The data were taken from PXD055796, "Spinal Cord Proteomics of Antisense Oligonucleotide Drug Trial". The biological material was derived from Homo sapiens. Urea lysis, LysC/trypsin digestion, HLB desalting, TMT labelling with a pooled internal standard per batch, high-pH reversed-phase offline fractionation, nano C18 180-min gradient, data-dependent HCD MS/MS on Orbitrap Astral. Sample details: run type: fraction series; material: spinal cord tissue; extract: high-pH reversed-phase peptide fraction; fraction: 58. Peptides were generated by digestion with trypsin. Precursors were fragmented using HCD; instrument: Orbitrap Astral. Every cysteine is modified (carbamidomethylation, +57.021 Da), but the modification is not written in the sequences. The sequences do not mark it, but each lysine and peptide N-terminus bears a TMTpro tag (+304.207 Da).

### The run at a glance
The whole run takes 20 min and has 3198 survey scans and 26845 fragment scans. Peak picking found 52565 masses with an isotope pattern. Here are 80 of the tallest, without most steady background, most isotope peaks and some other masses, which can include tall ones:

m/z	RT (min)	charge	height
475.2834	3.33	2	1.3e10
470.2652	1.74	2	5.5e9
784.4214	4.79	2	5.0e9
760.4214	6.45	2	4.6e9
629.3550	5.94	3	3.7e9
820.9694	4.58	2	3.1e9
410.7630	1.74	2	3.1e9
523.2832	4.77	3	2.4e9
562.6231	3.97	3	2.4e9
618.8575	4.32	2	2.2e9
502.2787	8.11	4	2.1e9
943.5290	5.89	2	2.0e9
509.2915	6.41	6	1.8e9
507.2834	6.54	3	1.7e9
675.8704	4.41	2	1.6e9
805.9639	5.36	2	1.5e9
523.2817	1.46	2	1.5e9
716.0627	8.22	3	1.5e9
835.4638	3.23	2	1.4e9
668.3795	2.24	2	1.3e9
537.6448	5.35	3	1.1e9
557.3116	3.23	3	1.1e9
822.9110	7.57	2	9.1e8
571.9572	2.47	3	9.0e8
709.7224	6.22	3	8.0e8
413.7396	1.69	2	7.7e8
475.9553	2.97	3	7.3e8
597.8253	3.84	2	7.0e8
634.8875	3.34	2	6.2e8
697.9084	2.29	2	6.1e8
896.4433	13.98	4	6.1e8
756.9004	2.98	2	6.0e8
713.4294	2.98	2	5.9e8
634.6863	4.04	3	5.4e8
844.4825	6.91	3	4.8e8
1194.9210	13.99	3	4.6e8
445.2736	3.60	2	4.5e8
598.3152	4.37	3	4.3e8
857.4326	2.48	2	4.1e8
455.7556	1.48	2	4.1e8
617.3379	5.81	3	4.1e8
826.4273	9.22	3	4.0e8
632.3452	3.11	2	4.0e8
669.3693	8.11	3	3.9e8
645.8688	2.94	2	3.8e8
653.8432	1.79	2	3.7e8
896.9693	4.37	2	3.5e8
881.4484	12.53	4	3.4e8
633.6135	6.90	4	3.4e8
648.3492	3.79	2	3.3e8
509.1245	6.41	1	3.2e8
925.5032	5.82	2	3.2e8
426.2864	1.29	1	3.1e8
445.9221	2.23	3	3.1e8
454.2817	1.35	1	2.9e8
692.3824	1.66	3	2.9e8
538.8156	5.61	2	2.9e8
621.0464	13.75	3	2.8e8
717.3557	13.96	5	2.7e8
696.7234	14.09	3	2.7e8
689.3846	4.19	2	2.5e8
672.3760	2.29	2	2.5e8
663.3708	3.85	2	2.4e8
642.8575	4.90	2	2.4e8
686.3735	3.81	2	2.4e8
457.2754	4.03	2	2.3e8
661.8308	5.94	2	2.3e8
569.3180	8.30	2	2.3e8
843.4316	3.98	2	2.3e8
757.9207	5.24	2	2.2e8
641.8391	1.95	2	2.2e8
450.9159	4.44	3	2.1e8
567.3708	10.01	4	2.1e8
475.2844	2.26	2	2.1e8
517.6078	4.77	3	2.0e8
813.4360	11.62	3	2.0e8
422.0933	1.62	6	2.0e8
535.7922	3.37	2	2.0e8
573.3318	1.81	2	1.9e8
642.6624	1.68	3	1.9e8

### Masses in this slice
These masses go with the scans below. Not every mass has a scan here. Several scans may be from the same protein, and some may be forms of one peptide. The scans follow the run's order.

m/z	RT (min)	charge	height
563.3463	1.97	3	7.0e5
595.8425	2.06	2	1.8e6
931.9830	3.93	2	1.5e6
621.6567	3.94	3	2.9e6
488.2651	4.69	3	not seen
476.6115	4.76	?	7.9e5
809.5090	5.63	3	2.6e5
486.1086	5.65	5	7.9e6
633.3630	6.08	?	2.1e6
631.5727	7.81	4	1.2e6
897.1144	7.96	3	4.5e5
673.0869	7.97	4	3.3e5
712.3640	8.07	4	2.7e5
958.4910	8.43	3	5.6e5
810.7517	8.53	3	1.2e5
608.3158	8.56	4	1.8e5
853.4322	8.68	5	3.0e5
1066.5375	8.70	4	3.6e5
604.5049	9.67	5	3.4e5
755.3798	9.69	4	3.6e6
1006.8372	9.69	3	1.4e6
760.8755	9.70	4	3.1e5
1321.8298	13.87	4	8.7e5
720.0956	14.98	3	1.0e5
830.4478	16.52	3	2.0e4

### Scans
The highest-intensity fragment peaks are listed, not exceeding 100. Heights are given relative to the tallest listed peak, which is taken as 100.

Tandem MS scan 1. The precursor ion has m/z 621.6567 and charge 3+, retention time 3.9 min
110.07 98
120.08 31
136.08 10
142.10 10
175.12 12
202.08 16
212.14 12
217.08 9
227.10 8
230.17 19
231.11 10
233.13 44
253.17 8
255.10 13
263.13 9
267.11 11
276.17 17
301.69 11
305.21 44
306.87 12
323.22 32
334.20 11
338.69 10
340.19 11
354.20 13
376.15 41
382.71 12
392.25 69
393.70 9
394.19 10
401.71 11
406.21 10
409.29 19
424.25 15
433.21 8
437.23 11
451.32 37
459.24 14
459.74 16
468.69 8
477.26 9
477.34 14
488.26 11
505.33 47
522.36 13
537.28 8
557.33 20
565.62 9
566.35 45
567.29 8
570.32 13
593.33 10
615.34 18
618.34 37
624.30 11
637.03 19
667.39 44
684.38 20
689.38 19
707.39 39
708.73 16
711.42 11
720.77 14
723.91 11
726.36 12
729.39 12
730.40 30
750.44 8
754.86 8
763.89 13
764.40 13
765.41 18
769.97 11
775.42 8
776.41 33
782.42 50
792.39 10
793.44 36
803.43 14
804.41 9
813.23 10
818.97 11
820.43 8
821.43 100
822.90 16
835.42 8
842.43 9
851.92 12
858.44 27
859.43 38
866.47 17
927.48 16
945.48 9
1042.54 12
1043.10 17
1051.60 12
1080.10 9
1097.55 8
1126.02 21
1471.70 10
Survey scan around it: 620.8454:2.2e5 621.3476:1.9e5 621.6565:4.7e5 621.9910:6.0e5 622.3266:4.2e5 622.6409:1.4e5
Peak assignments: {"y1+ +K": 451.32, "y2+ +D": 566.35, "y3+ +T": 667.39, "y3++": 334.20, "y4+ +D": 782.42, "y5+ +Y": 945.48, "y6+ +P": 1042.54, "y10+": 1471.70, "b1+ +S": 392.25, "b2+ +I": 505.33, "b4+ +DS": 707.39, "b5+ +N": 821.43, "y4-H2O+": 764.40, "y4-NH3+": 765.41, "y4-H2O++": 382.71, "y5-H2O+": 927.48, "b4-H2O+": 689.38, "b5-H2O+": 803.43, "b5-NH3+": 804.41, "a2+": 477.34, "a5+": 793.44, "int PYD": 376.15, "imm Y": 136.08, "intact tag": 305.21}
Candidate sequences:
1. SIDSNPYDTDK: confident, 99%
Source protein: Vesicle-fusing ATPase (NSF, P46459)

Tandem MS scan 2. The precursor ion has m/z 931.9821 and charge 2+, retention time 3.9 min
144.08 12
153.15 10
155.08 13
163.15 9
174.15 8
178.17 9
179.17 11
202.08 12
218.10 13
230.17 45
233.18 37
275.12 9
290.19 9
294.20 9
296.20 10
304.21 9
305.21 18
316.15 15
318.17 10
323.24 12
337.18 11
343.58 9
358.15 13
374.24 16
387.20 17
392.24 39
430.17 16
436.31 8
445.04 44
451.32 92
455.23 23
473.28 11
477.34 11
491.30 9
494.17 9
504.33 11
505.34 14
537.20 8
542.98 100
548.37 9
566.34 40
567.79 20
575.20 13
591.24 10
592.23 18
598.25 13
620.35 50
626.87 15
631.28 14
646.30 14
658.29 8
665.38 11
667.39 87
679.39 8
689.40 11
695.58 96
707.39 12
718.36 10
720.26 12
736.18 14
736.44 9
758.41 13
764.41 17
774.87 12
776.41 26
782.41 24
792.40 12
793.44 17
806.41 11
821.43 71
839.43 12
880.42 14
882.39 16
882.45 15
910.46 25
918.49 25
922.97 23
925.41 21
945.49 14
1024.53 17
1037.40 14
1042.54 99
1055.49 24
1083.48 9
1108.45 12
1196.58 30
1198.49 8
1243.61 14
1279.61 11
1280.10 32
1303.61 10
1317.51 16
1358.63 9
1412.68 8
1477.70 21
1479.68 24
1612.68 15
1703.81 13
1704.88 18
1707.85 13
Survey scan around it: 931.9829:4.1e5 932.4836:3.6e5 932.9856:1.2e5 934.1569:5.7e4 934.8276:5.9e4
Same neutral mass as scan 1, in a different charge state and at about the same time. Shared peaks include that scan's b4+, b5+, y1+, y2+, y3+, y4+, y5+ and y6+.
Peak assignments: {"y1+ +K": 451.32, "y2+ +D": 566.34, "y3+ +T": 667.39, "y4+ +D": 782.41, "y5+ +Y": 945.49, "y6+ +P": 1042.54, "y8+ +SN": 1243.61, "y9+ +D": 1358.63, "b1+ +S": 392.24, "b2+ +I": 505.34, "b3+ +D": 620.35, "b4+ +S": 707.39, "b5+ +N": 821.43, "b6+ +P": 918.49, "b8+ +YD": 1196.58, "b10+ +TD": 1412.68, "y4-H2O+": 764.41, "y6-H2O+": 1024.53, "b9-H2O+": 1279.61, "a2+": 477.34, "a4+": 679.39, "prec-H2O++": 922.97, "int IDS": 316.15, "int PYDTD": 592.23, "intact tag": 305.21}
Candidate sequences:
1. SIDSNPYDTDK: confident, 99%
Source protein: Vesicle-fusing ATPase (NSF, P46459)

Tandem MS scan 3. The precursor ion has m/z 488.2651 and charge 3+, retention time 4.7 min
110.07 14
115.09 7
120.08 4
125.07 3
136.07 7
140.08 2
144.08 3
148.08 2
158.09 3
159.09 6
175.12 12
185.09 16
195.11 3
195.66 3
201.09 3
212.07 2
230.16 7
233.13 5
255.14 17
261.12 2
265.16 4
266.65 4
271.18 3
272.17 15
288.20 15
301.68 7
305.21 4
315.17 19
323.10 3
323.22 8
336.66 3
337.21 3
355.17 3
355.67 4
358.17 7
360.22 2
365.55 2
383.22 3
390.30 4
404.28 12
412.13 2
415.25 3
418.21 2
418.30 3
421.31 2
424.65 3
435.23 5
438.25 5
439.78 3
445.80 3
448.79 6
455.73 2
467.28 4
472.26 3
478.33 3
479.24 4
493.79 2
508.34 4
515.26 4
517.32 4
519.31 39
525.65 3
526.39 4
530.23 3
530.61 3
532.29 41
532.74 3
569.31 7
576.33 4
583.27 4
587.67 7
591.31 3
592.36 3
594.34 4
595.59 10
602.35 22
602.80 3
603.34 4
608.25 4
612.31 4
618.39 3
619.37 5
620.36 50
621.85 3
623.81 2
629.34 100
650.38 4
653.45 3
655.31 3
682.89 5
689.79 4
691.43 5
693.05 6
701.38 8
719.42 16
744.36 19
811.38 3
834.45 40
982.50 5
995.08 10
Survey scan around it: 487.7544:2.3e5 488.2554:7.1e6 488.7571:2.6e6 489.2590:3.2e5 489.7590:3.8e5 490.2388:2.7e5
Peak assignments: {"y1+ +R": 175.12, "y2+ +P": 272.17, "y3+ +Y": 435.23, "y4+ +P": 532.29, "y4++": 266.65, "y5+ +P": 629.34, "y5++": 315.17, "y6+ +D": 744.36, "b1+ +V": 404.28, "b2+ +D": 519.31, "b3+ +T": 620.36, "b4+ +V": 719.42, "b5+ +D": 834.45, "y1-NH3+": 158.09, "y2-NH3+": 255.14, "y3-NH3+": 418.21, "y4-NH3+": 515.26, "y5-NH3+": 612.31, "b3-H2O+": 602.35, "a3+": 592.36, "a4+": 691.43, "int PP": 195.11, "int PY-CO": 233.13, "int PY": 261.12, "int PPY": 358.17, "imm Y": 136.07, "intact tag": 305.21}
Candidate sequences:
1. VDTVDPPYPR: confident, 99%
Source protein: Vitronectin (VTN, P04004)

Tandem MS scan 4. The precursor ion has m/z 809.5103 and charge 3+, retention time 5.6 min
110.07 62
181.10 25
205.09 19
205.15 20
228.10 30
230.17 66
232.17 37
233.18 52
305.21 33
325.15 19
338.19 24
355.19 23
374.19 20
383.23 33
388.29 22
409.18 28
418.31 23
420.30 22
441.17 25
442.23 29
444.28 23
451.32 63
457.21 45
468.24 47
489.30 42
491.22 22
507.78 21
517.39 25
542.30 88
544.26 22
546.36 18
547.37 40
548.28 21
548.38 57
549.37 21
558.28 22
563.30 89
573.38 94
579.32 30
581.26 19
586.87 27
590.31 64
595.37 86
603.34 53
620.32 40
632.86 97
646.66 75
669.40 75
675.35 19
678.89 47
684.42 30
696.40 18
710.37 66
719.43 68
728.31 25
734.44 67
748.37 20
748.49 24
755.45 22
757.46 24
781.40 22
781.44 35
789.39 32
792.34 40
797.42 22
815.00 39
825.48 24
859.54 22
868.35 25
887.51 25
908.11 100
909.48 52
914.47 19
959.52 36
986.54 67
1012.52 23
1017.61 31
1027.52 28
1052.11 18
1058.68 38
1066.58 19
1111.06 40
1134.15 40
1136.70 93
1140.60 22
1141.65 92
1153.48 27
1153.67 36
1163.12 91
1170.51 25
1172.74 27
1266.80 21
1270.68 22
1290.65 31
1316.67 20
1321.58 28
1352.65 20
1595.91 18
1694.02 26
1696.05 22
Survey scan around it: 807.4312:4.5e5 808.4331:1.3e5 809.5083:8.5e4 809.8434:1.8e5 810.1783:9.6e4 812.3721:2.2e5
Peak assignments: {"y1+ +K": 451.32, "y2+ +P": 548.38, "y6+": 1058.68, "b1+ +I": 418.31, "b3+ +GA": 546.36, "b6+ +HGK": 1172.74, "b6++": 586.87, "b10++": 815.00, "imm H": 110.07, "intact tag": 305.21}
Candidate sequences:
1. IGAHGKPVIFLHPK: probable, 90%
Source protein: Methylmalonyl-CoA epimerase, mitochondrial (MCEE, Q96PE7)

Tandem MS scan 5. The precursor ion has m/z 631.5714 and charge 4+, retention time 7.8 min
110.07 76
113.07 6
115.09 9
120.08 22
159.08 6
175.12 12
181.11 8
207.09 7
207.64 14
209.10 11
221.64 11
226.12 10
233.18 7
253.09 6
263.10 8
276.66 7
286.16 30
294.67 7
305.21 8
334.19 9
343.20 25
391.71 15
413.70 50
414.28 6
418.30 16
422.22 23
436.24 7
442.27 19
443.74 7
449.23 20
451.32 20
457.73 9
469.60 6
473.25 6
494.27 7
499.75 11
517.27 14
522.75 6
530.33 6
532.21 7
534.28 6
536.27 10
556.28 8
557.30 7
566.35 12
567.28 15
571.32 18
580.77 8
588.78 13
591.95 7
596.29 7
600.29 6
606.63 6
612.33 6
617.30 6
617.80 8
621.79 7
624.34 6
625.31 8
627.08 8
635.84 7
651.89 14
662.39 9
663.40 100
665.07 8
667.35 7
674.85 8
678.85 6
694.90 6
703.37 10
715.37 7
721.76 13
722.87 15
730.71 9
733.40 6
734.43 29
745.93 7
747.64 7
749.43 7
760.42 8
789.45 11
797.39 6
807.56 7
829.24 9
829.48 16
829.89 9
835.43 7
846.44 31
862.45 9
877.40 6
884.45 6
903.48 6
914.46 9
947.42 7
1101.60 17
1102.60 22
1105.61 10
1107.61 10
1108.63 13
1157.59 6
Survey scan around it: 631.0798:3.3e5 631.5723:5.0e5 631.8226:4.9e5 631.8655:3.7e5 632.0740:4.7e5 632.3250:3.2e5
Peak assignments: {"y1+ +K": 451.32, "y2+ +D": 566.35, "y3+ +P": 663.40, "y4+ +A": 734.43, "b1+ +H": 442.27, "b1++": 221.64, "b2+ +E": 571.32, "b2++": 286.16, "b4++ +R(cit)D": 422.22, "b5+ +A": 914.46, "b5++": 457.73, "b7++ +FD": 588.78, "y10-H2O++": 722.87, "b4-NH3++": 413.70, "b6-NH3++": 522.75, "a1+": 414.28, "imm H": 110.07, "imm F": 120.08, "intact tag": 305.21}
Candidate sequences:
1. HER(cit)DAFDTLFDHAPDK: probable, 90%
Source protein: Alpha-parvin (PARVA, Q9NVD7)

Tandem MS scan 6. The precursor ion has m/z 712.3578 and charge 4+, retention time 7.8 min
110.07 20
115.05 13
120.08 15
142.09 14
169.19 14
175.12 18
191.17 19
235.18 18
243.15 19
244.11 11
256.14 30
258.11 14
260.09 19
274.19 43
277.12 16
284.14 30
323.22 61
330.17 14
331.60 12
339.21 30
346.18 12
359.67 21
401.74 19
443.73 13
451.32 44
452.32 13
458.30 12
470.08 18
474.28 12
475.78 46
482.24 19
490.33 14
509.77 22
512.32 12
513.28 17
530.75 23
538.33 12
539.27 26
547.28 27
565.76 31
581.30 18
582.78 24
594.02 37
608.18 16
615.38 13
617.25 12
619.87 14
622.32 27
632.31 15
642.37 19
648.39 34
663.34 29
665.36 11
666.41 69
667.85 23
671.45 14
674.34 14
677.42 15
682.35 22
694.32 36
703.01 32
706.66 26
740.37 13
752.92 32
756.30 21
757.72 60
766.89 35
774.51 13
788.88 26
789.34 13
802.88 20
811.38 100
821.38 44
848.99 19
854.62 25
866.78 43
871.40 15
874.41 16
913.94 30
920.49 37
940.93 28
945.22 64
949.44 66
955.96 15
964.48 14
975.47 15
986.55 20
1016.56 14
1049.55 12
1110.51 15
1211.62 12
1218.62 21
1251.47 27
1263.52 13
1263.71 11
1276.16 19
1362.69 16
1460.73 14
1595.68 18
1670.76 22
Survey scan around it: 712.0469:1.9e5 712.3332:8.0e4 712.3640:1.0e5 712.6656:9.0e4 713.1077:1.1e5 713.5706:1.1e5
Peak assignments: {"y1+ +K": 451.32, "y3+ +TN": 666.41, "b5++": 482.24, "b6++ +N": 539.27, "b7++ +S": 582.78, "b8++ +V": 632.31, "b9+ +V": 1362.69, "b12++ +GSD": 811.38, "b14++ +FE": 949.44, "y3-H2O+": 648.39, "b6-NH3++": 530.75, "b12-NH3++": 802.88, "b14-NH3++": 940.93, "int GSD": 260.09, "imm F": 120.08}
Candidate sequences:
1. R(cit)DRDDNSVVGSDFEPWTNK: possible, 40%
2. RDRDDN(deam)SVVGSDFEPWTNK: unlikely, 20%
3. RDR(cit)DDNSVVGSDFEPWTNK: unlikely, 15%
Too few site-determining ions to place the modification firmly.
Source protein: VPS35 endosomal protein-sorting factor-like (VPS35L, Q7Z3J2), if the peptide is right

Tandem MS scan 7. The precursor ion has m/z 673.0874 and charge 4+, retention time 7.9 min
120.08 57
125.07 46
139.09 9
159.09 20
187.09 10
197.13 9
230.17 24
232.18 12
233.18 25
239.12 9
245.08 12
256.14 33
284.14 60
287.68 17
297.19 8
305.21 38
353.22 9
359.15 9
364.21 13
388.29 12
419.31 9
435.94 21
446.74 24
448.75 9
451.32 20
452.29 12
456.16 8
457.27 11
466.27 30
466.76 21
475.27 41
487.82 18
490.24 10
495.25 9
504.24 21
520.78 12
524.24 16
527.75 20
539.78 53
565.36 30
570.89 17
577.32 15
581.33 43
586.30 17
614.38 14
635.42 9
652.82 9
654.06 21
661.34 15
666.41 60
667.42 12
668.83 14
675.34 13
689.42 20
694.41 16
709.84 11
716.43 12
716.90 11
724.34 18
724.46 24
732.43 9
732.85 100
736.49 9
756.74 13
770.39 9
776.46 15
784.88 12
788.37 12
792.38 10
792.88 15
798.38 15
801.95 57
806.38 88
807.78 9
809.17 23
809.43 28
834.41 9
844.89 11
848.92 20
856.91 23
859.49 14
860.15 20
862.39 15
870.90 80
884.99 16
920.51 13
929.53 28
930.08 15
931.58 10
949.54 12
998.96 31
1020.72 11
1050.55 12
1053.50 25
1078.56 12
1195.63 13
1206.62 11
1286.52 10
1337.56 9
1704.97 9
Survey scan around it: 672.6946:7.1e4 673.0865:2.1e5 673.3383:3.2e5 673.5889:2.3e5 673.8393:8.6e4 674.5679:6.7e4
Peak assignments: {"y1+ +K": 451.32, "y2+ +N": 565.36, "y3+ +T": 666.41, "y5+ +PW": 949.54, "y5++": 475.27, "b4+": 806.38, "b6++ +NS": 504.24, "b10++": 675.34, "b11++ +D": 732.85, "b13++ +FE": 870.90, "y5-H2O++": 466.27, "y5-NH3++": 466.76, "b4-H2O+": 788.37, "b11-NH3++": 724.34, "b13-NH3++": 862.39, "prec-NH3++++": 668.83, "int VGSD": 359.15, "imm F": 120.08, "imm W": 159.09, "intact tag": 305.21}
Candidate sequences:
1. DRDDNSVVGSDFEPWTNK: probable, 90%
Source protein: VPS35 endosomal protein-sorting factor-like (VPS35L, Q7Z3J2)

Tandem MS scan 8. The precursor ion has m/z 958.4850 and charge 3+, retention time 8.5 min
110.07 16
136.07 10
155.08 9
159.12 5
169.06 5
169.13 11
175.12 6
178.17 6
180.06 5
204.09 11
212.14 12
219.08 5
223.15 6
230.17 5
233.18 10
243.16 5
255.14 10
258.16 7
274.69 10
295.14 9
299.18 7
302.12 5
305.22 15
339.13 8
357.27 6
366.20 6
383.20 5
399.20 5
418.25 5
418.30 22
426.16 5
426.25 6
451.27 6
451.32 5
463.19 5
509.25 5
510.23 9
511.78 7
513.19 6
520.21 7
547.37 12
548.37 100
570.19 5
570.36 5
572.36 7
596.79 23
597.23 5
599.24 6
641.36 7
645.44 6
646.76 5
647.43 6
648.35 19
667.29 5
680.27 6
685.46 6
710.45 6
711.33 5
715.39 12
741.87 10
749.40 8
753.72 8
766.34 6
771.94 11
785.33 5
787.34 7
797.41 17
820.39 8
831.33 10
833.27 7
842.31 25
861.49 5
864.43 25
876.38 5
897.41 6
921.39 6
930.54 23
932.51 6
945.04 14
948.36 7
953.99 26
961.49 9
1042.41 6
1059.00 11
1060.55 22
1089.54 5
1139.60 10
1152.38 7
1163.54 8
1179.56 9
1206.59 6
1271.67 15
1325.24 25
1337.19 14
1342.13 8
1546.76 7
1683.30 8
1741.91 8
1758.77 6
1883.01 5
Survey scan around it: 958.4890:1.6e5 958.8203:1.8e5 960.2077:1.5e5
Peak assignments: {"y1+ +K": 451.32, "y2+ +P": 548.37, "y2++": 274.69, "b1+ +L": 418.30, "b3+ +DD": 648.35, "b4+ +T": 749.40, "b5+ +D": 864.43, "b6+ +P": 961.49, "b7+ +V": 1060.55, "b8-H2O+": 1139.60, "imm Y": 136.07, "intact tag": 305.22}
Candidate sequences:
1. LDDTDPVPRGAGSAMSTDAYPK selected as M+1: likely, 65%
Source protein: Synaptosomal-associated protein 29 (SNAP29, O95721), if the peptide is right

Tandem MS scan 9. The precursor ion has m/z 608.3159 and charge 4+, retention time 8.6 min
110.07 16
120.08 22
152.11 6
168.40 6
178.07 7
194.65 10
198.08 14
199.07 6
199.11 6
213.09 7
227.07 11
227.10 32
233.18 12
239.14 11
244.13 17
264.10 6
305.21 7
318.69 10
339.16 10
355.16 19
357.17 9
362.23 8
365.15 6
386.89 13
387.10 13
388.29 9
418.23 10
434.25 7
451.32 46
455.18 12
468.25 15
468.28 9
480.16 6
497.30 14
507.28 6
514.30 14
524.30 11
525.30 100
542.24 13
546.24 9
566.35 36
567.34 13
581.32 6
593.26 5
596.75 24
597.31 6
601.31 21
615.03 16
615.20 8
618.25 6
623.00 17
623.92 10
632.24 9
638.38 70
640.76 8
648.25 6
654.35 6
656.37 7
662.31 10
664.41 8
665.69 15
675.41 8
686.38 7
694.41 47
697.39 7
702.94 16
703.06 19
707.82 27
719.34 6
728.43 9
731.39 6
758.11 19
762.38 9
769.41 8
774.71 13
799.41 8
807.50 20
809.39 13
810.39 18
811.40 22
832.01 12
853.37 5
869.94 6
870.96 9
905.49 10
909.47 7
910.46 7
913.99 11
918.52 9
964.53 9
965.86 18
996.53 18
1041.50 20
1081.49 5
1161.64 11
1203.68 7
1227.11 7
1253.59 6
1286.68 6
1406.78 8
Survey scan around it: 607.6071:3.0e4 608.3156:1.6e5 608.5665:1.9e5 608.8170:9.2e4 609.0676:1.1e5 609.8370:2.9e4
Peak assignments: {"y1+ +K": 451.32, "y2+ +D": 566.35, "y3+ +Q": 694.41, "y4+ +L": 807.50, "y5++ +Q": 468.28, "y7+ +PE": 1161.64, "y7++": 581.32, "b1+ +G": 362.23, "b2+ +Y": 525.30, "b3+ +I": 638.38, "b6+ +CQD": 1041.50, "y5-NH3+": 918.52, "y9-H2O++": 686.38, "a2+": 497.30, "int PEQ": 355.16, "int QDI": 357.17, "int PEQL": 468.25, "intact tag": 305.21}
Candidate sequences:
1. GYICQDIDPEQLQDK: confident, 99%
Source protein: Importin subunit beta-1 (KPNB1, Q14974)

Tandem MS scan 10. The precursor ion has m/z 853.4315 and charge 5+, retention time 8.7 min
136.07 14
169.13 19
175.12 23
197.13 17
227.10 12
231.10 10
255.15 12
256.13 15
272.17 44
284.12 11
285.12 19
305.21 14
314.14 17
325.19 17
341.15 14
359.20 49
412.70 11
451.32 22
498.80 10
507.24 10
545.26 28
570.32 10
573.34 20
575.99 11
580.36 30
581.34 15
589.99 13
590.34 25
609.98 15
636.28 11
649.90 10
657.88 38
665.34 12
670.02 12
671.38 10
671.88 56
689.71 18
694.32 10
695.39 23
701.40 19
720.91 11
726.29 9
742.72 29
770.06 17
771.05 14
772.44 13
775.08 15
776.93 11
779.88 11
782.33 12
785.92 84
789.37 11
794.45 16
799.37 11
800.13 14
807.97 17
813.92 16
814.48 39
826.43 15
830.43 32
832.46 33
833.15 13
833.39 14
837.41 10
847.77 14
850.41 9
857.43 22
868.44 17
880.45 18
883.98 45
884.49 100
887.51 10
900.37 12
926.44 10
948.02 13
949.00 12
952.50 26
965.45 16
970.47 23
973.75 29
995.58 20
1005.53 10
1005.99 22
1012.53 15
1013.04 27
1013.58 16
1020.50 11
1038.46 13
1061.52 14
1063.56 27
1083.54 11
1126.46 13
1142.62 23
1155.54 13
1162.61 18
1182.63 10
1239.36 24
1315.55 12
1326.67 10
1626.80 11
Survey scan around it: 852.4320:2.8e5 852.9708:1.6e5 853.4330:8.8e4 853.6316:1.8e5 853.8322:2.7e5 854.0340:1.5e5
Peak assignments: {"y1+ +R": 175.12, "y2+ +P": 272.17, "y3+ +S": 359.20, "y5+ +TL": 573.34, "y6+ +Q": 701.40, "y7+ +L": 814.48, "y9+ +QA": 1013.58, "y10+ +E": 1142.62, "y15+": 1626.80, "y15++": 813.92, "y16++ +S": 857.43, "y18++ +PE": 970.47, "y19++ +A": 1005.99, "b5++": 590.34, "b6++ +Y": 671.88, "b8++ +PM": 785.92, "b10++ +PV": 883.98, "b11++ +Q": 948.02, "b12++ +E": 1012.53, "b15++ +TQA": 1162.61, "y2-NH3+": 255.15, "y9-H2O+": 995.58, "y12-NH3+": 1326.67, "y20-NH3++": 1061.52, "b5-H2O++": 581.34, "b8-H2O++": 776.93, "int PGE": 284.12, "int EPS": 314.14, "int PVQ": 325.19, "imm Y": 136.07, "intact tag": 305.21, "b12++ iso1": 1013.04}
Candidate sequences:
1. EKEPSYPMPVQETQAPESPGENSEQALQTLSPR: confident, 99%
Source protein: Mitochondrial antiviral-signaling protein (MAVS, Q7Z434)

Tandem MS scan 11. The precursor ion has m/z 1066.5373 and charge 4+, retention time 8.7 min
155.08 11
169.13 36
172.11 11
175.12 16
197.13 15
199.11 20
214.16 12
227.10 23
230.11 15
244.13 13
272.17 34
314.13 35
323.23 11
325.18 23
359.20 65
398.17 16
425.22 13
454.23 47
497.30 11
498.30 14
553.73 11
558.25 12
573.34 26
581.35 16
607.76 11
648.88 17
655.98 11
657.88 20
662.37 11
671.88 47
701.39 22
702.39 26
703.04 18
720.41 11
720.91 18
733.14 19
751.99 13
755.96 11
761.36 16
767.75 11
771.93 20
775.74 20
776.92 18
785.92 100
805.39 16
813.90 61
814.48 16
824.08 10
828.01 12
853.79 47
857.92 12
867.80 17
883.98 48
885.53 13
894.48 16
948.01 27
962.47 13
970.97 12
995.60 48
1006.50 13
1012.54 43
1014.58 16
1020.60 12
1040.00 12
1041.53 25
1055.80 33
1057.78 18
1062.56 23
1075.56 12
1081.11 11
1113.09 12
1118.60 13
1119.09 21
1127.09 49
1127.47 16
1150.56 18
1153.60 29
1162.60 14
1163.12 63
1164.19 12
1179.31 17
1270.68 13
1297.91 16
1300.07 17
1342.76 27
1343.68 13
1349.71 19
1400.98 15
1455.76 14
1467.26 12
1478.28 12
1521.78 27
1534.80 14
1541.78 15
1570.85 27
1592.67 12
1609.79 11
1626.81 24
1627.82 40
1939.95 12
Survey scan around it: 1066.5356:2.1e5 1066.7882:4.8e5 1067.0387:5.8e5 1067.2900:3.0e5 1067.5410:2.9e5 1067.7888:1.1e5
The same neutral mass as scan 10, at another charge and at about the same time. Shared peaks include that scan's y1+, y2+, y3+, y5+, y6+, y7+, y15+ and y15++.
Peak assignments: {"y1+ +R": 175.12, "y2+ +P": 272.17, "y3+ +S": 359.20, "y5+ +TL": 573.34, "y6+ +Q": 701.39, "y7+ +L": 814.48, "y12+": 1343.68, "y15+ +PGE": 1626.81, "y15++": 813.90, "y18+ +PES": 1939.95, "b3+ +EKE": 995.60, "b3++": 498.30, "b6+ +PSY": 1342.76, "b6++": 671.88, "b7++ +P": 720.41, "b8+ +M": 1570.85, "b8++": 785.92, "b10++ +PV": 883.98, "b11++ +Q": 948.01, "b12++ +E": 1012.54, "b14++ +TQ": 1127.09, "b15++ +A": 1162.60, "y15-NH3+": 1609.79, "y15-NH3++": 805.39, "b5-H2O++": 581.35, "b8-H2O++": 776.92, "b15-H2O++": 1153.60, "int EPS": 314.13, "int PVQ": 325.18, "int PGEN": 398.17, "int PMPV": 425.22, "int PVQE": 454.23, "b7++ iso1": 720.91, "y15+ iso1": 1627.82}
Candidate sequences:
1. EKEPSYPMPVQETQAPESPGENSEQALQTLSPR: probable, 95%
Source protein: Mitochondrial antiviral-signaling protein (MAVS, Q7Z434)

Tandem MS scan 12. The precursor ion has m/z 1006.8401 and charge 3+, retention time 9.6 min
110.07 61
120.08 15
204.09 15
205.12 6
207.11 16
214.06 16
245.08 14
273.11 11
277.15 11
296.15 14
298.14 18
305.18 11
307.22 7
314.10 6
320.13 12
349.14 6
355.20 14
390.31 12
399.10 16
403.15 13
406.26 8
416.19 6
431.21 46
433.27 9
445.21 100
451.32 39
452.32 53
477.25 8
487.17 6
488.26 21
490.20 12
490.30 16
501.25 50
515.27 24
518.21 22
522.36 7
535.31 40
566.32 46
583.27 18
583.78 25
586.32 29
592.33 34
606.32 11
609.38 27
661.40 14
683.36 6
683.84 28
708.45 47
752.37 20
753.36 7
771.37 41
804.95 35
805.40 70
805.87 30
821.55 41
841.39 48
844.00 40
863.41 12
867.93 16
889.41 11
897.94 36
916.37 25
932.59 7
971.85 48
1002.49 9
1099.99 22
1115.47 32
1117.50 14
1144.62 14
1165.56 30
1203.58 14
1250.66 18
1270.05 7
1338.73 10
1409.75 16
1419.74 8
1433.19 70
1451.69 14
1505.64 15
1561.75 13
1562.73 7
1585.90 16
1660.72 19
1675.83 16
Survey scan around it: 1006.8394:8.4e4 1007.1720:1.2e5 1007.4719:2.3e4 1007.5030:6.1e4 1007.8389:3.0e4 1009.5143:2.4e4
Peak assignments: {"y1+ +K": 451.32, "y2+ +A": 522.36, "y3+ +S": 609.38, "y4+ +V": 708.45, "y5+ +I": 821.55, "y9+": 1338.73, "y10+ +A": 1409.75, "b1+ +T": 406.26, "b2+ +E": 535.31, "b3+ +G": 592.33, "b4+ +C": 752.37, "b5+ +H": 889.41, "b5++": 445.21, "b6+ +I": 1002.49, "b7+ +Y": 1165.56, "y6-H2O+": 932.59, "int SEDA": 403.15, "imm H": 110.07}
Candidate sequences:
1. TEGCHIYLSEDALDCEIVSAK: confident, 99%
Source protein: Adenylyl cyclase-associated protein 2 (CAP2, P40123)

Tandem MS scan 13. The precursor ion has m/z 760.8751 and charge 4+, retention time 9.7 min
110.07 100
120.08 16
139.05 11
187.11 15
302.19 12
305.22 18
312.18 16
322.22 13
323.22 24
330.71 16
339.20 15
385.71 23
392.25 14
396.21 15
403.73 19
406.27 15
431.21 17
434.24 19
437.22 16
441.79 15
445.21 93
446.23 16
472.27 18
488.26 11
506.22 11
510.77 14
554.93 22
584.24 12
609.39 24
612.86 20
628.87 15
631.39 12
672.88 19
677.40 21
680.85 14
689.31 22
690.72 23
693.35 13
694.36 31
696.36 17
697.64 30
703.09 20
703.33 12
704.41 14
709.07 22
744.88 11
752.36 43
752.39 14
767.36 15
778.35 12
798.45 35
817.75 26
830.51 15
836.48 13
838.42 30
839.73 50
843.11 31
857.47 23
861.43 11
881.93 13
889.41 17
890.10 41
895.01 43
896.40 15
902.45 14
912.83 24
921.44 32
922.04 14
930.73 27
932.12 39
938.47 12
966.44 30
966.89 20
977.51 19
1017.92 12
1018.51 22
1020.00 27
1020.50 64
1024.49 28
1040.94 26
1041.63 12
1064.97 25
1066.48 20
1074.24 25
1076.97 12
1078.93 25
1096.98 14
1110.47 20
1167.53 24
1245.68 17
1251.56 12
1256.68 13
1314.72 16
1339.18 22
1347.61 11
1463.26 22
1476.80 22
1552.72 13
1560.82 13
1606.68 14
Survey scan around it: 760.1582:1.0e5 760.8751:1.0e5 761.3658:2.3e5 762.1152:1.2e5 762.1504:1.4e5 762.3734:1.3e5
Relative to scan 12, this peptide measures about 21.97 Da heavier. The peaks in common include that scan's b1+, b4+, b5+, b5++ and y3+.
Peak assignments: {"y3+ +SAK": 609.39, "y9++": 680.85, "y12++ +EDA": 838.42, "y13++ +S": 881.93, "y14++ +L": 938.47, "y15++ +Y": 1020.00, "b1+ +T": 406.27, "b4+ +EGC": 752.36, "b5+ +H": 889.41, "b5++": 445.21, "b16++": 1110.47, "imm H": 110.07, "intact tag": 305.22, "y15++ iso1": 1020.50}
Candidate sequences:
1. TEGCHIYLSEDALDCEIVSAK, carrying a sodium ion in place of a proton (+21.982 Da) at an undetermined site: probable, 90%
Source protein: Adenylyl cyclase-associated protein 2 (CAP2, P40123)

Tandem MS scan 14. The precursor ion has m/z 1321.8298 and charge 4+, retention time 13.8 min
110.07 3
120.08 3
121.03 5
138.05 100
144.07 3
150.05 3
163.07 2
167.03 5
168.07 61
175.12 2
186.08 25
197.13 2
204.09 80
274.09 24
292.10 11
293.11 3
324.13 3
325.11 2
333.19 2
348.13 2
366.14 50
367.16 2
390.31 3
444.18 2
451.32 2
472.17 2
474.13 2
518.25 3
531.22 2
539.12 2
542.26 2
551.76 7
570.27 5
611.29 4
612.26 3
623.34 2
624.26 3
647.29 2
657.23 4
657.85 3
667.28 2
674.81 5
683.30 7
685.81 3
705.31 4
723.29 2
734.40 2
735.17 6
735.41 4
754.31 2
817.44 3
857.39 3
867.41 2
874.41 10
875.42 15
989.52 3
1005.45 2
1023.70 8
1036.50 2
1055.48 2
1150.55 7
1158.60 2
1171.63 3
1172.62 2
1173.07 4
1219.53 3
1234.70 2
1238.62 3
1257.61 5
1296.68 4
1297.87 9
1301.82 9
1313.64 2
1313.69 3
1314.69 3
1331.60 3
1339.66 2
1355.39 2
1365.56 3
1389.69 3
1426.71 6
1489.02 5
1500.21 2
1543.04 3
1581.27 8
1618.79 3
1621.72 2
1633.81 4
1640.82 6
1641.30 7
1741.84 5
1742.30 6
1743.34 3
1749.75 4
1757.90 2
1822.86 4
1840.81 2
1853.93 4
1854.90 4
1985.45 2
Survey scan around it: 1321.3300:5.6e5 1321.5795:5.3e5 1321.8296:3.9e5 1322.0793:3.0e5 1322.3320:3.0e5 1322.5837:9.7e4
Peak assignments: {"y1+ +R": 175.12, "y8+": 874.41, "y11+ +LAL": 1171.63, "y13+ +AA": 1313.69, "y18+": 1853.93, "b4+": 734.40, "y8-NH3+": 857.39, "y13-NH3+": 1296.68, "b7-NH3+": 1036.50, "HexNAc fragment oxonium": 138.05, "HexNAc fragment oxonium": 144.07, "HexNAc-2H2O oxonium": 168.07, "HexNAc-H2O oxonium": 186.08, "HexNAc oxonium": 204.09, "NeuAc-H2O oxonium": 274.09, "NeuAc oxonium": 292.10, "HexHexNAc oxonium": 366.14, "HexHexNAcNeuAc oxonium": 657.23, "Y2++": 1741.84, "Y3++": 1822.86, "int PDNVDA": 612.26, "imm H": 110.07, "imm F": 120.08, "y13+ iso1": 1314.69}
Candidate sequences:
1. NISDGFDGIPDNVDAALALPAHSYSGR, glycosylated (about 2206 Da of glycan, composition uncertain), taking the precursor as the M+2 isotope peak: probable, 90%
Source protein: Vitronectin (VTN, P04004)

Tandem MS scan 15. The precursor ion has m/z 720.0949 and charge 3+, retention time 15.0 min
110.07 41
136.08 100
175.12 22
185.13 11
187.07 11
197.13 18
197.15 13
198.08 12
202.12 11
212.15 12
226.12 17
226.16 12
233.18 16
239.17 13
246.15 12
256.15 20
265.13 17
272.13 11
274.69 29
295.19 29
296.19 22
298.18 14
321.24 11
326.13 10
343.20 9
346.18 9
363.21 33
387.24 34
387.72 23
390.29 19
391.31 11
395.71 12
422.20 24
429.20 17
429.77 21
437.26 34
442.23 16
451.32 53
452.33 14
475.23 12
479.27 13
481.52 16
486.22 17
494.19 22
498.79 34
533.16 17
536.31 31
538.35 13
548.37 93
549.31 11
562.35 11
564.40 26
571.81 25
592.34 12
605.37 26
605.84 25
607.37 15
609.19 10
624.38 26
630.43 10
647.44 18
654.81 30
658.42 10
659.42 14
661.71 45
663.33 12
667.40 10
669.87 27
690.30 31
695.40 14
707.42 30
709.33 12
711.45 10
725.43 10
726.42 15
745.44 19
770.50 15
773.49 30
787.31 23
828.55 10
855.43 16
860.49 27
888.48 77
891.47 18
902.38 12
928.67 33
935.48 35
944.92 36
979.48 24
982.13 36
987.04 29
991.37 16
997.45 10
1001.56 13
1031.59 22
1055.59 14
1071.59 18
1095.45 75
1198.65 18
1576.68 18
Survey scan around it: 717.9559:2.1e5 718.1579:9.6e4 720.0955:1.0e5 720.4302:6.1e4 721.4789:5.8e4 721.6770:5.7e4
Peak assignments: {"y1+ +K": 451.32, "y2+ +P": 548.37, "y2++": 274.69, "y4+ +PQ": 773.49, "y4++": 387.24, "b3+ +GSL": 562.35, "b5+ +YY": 888.48, "b6+ +L": 1001.56, "y3-H2O+": 658.42, "imm Y": 136.08}
Candidate sequences:
1. GSLYYLLSALPQPK: confident, 99%
Source protein: Protein-glucosylgalactosylhydroxylysine glucosidase (PGGHG, Q32M88)

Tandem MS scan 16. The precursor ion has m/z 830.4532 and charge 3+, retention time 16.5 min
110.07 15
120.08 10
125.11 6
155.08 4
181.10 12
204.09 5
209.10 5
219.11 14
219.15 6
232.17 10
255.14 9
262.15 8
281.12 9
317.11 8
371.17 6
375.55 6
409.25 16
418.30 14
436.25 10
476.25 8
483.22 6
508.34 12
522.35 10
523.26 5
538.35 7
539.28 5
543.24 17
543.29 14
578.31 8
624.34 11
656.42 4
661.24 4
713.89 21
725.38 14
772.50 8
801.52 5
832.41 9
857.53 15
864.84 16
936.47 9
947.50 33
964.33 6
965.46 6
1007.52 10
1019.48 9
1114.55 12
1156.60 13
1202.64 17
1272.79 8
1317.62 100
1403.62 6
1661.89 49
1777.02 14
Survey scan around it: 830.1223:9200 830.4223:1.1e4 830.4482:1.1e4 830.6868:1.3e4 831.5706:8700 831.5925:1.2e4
Peak assignments: no ion series assigned
Candidate sequences: none found

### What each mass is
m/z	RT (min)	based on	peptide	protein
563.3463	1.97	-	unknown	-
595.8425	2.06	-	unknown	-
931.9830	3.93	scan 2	SIDSNPYDTDK	NSF
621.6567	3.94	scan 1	SIDSNPYDTDK	NSF
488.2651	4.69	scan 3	VDTVDPPYPR	VTN
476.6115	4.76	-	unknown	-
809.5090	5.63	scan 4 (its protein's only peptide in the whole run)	IGAHGKPVIFLHPK	MCEE (rests on one peptide)
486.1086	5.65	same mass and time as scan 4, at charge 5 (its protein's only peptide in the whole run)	IGAHGKPVIFLHPK	MCEE (rests on one peptide)
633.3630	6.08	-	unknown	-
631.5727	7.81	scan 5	HER(cit)DAFDTLFDHAPDK	PARVA
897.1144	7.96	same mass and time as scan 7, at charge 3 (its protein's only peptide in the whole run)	DRDDNSVVGSDFEPWTNK	VPS35L (rests on one peptide)
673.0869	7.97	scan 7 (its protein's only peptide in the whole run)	DRDDNSVVGSDFEPWTNK	VPS35L (rests on one peptide)
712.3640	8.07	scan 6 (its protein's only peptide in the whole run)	R(cit)DRDDNSVVGSDFEPWTNK (only a guess)	VPS35L, if the peptide is right (rests on one peptide)
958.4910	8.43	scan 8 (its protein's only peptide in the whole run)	LDDTDPVPRGAGSAMSTDAYPK selected as M+1 (uncertain)	SNAP29, if the peptide is right (rests on one peptide)
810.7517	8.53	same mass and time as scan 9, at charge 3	GYICQDIDPEQLQDK	KPNB1
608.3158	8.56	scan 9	GYICQDIDPEQLQDK	KPNB1
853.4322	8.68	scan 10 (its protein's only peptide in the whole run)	EKEPSYPMPVQETQAPESPGENSEQALQTLSPR	MAVS (rests on one peptide)
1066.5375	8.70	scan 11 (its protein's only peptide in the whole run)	EKEPSYPMPVQETQAPESPGENSEQALQTLSPR	MAVS (rests on one peptide)
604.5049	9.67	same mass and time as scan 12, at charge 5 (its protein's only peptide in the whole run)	TEGCHIYLSEDALDCEIVSAK	CAP2 (rests on one peptide)
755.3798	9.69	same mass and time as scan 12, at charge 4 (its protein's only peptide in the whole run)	TEGCHIYLSEDALDCEIVSAK	CAP2 (rests on one peptide)
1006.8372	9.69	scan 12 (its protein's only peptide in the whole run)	TEGCHIYLSEDALDCEIVSAK	CAP2 (rests on one peptide)
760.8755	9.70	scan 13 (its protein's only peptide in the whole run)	TEGCHIYLSEDALDCEIVSAK with a sodium ion in place of a proton (+21.982 Da); the site is not settled	CAP2 (rests on one peptide)
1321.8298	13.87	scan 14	NISDGFDGIPDNVDAALALPAHSYSGR with an N-glycan of about 2206 Da, composition not settled, taking the precursor as the M+2 isotope peak	VTN
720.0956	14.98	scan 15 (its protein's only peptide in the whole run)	GSLYYLLSALPQPK	PGGHG (rests on one peptide)
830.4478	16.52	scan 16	unknown	-

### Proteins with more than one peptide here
- Scans 3 and 14: 2 peptides of Vitronectin (VTN, P04004). These scans cover residues 242-268 and 454-463 of its 478 residues.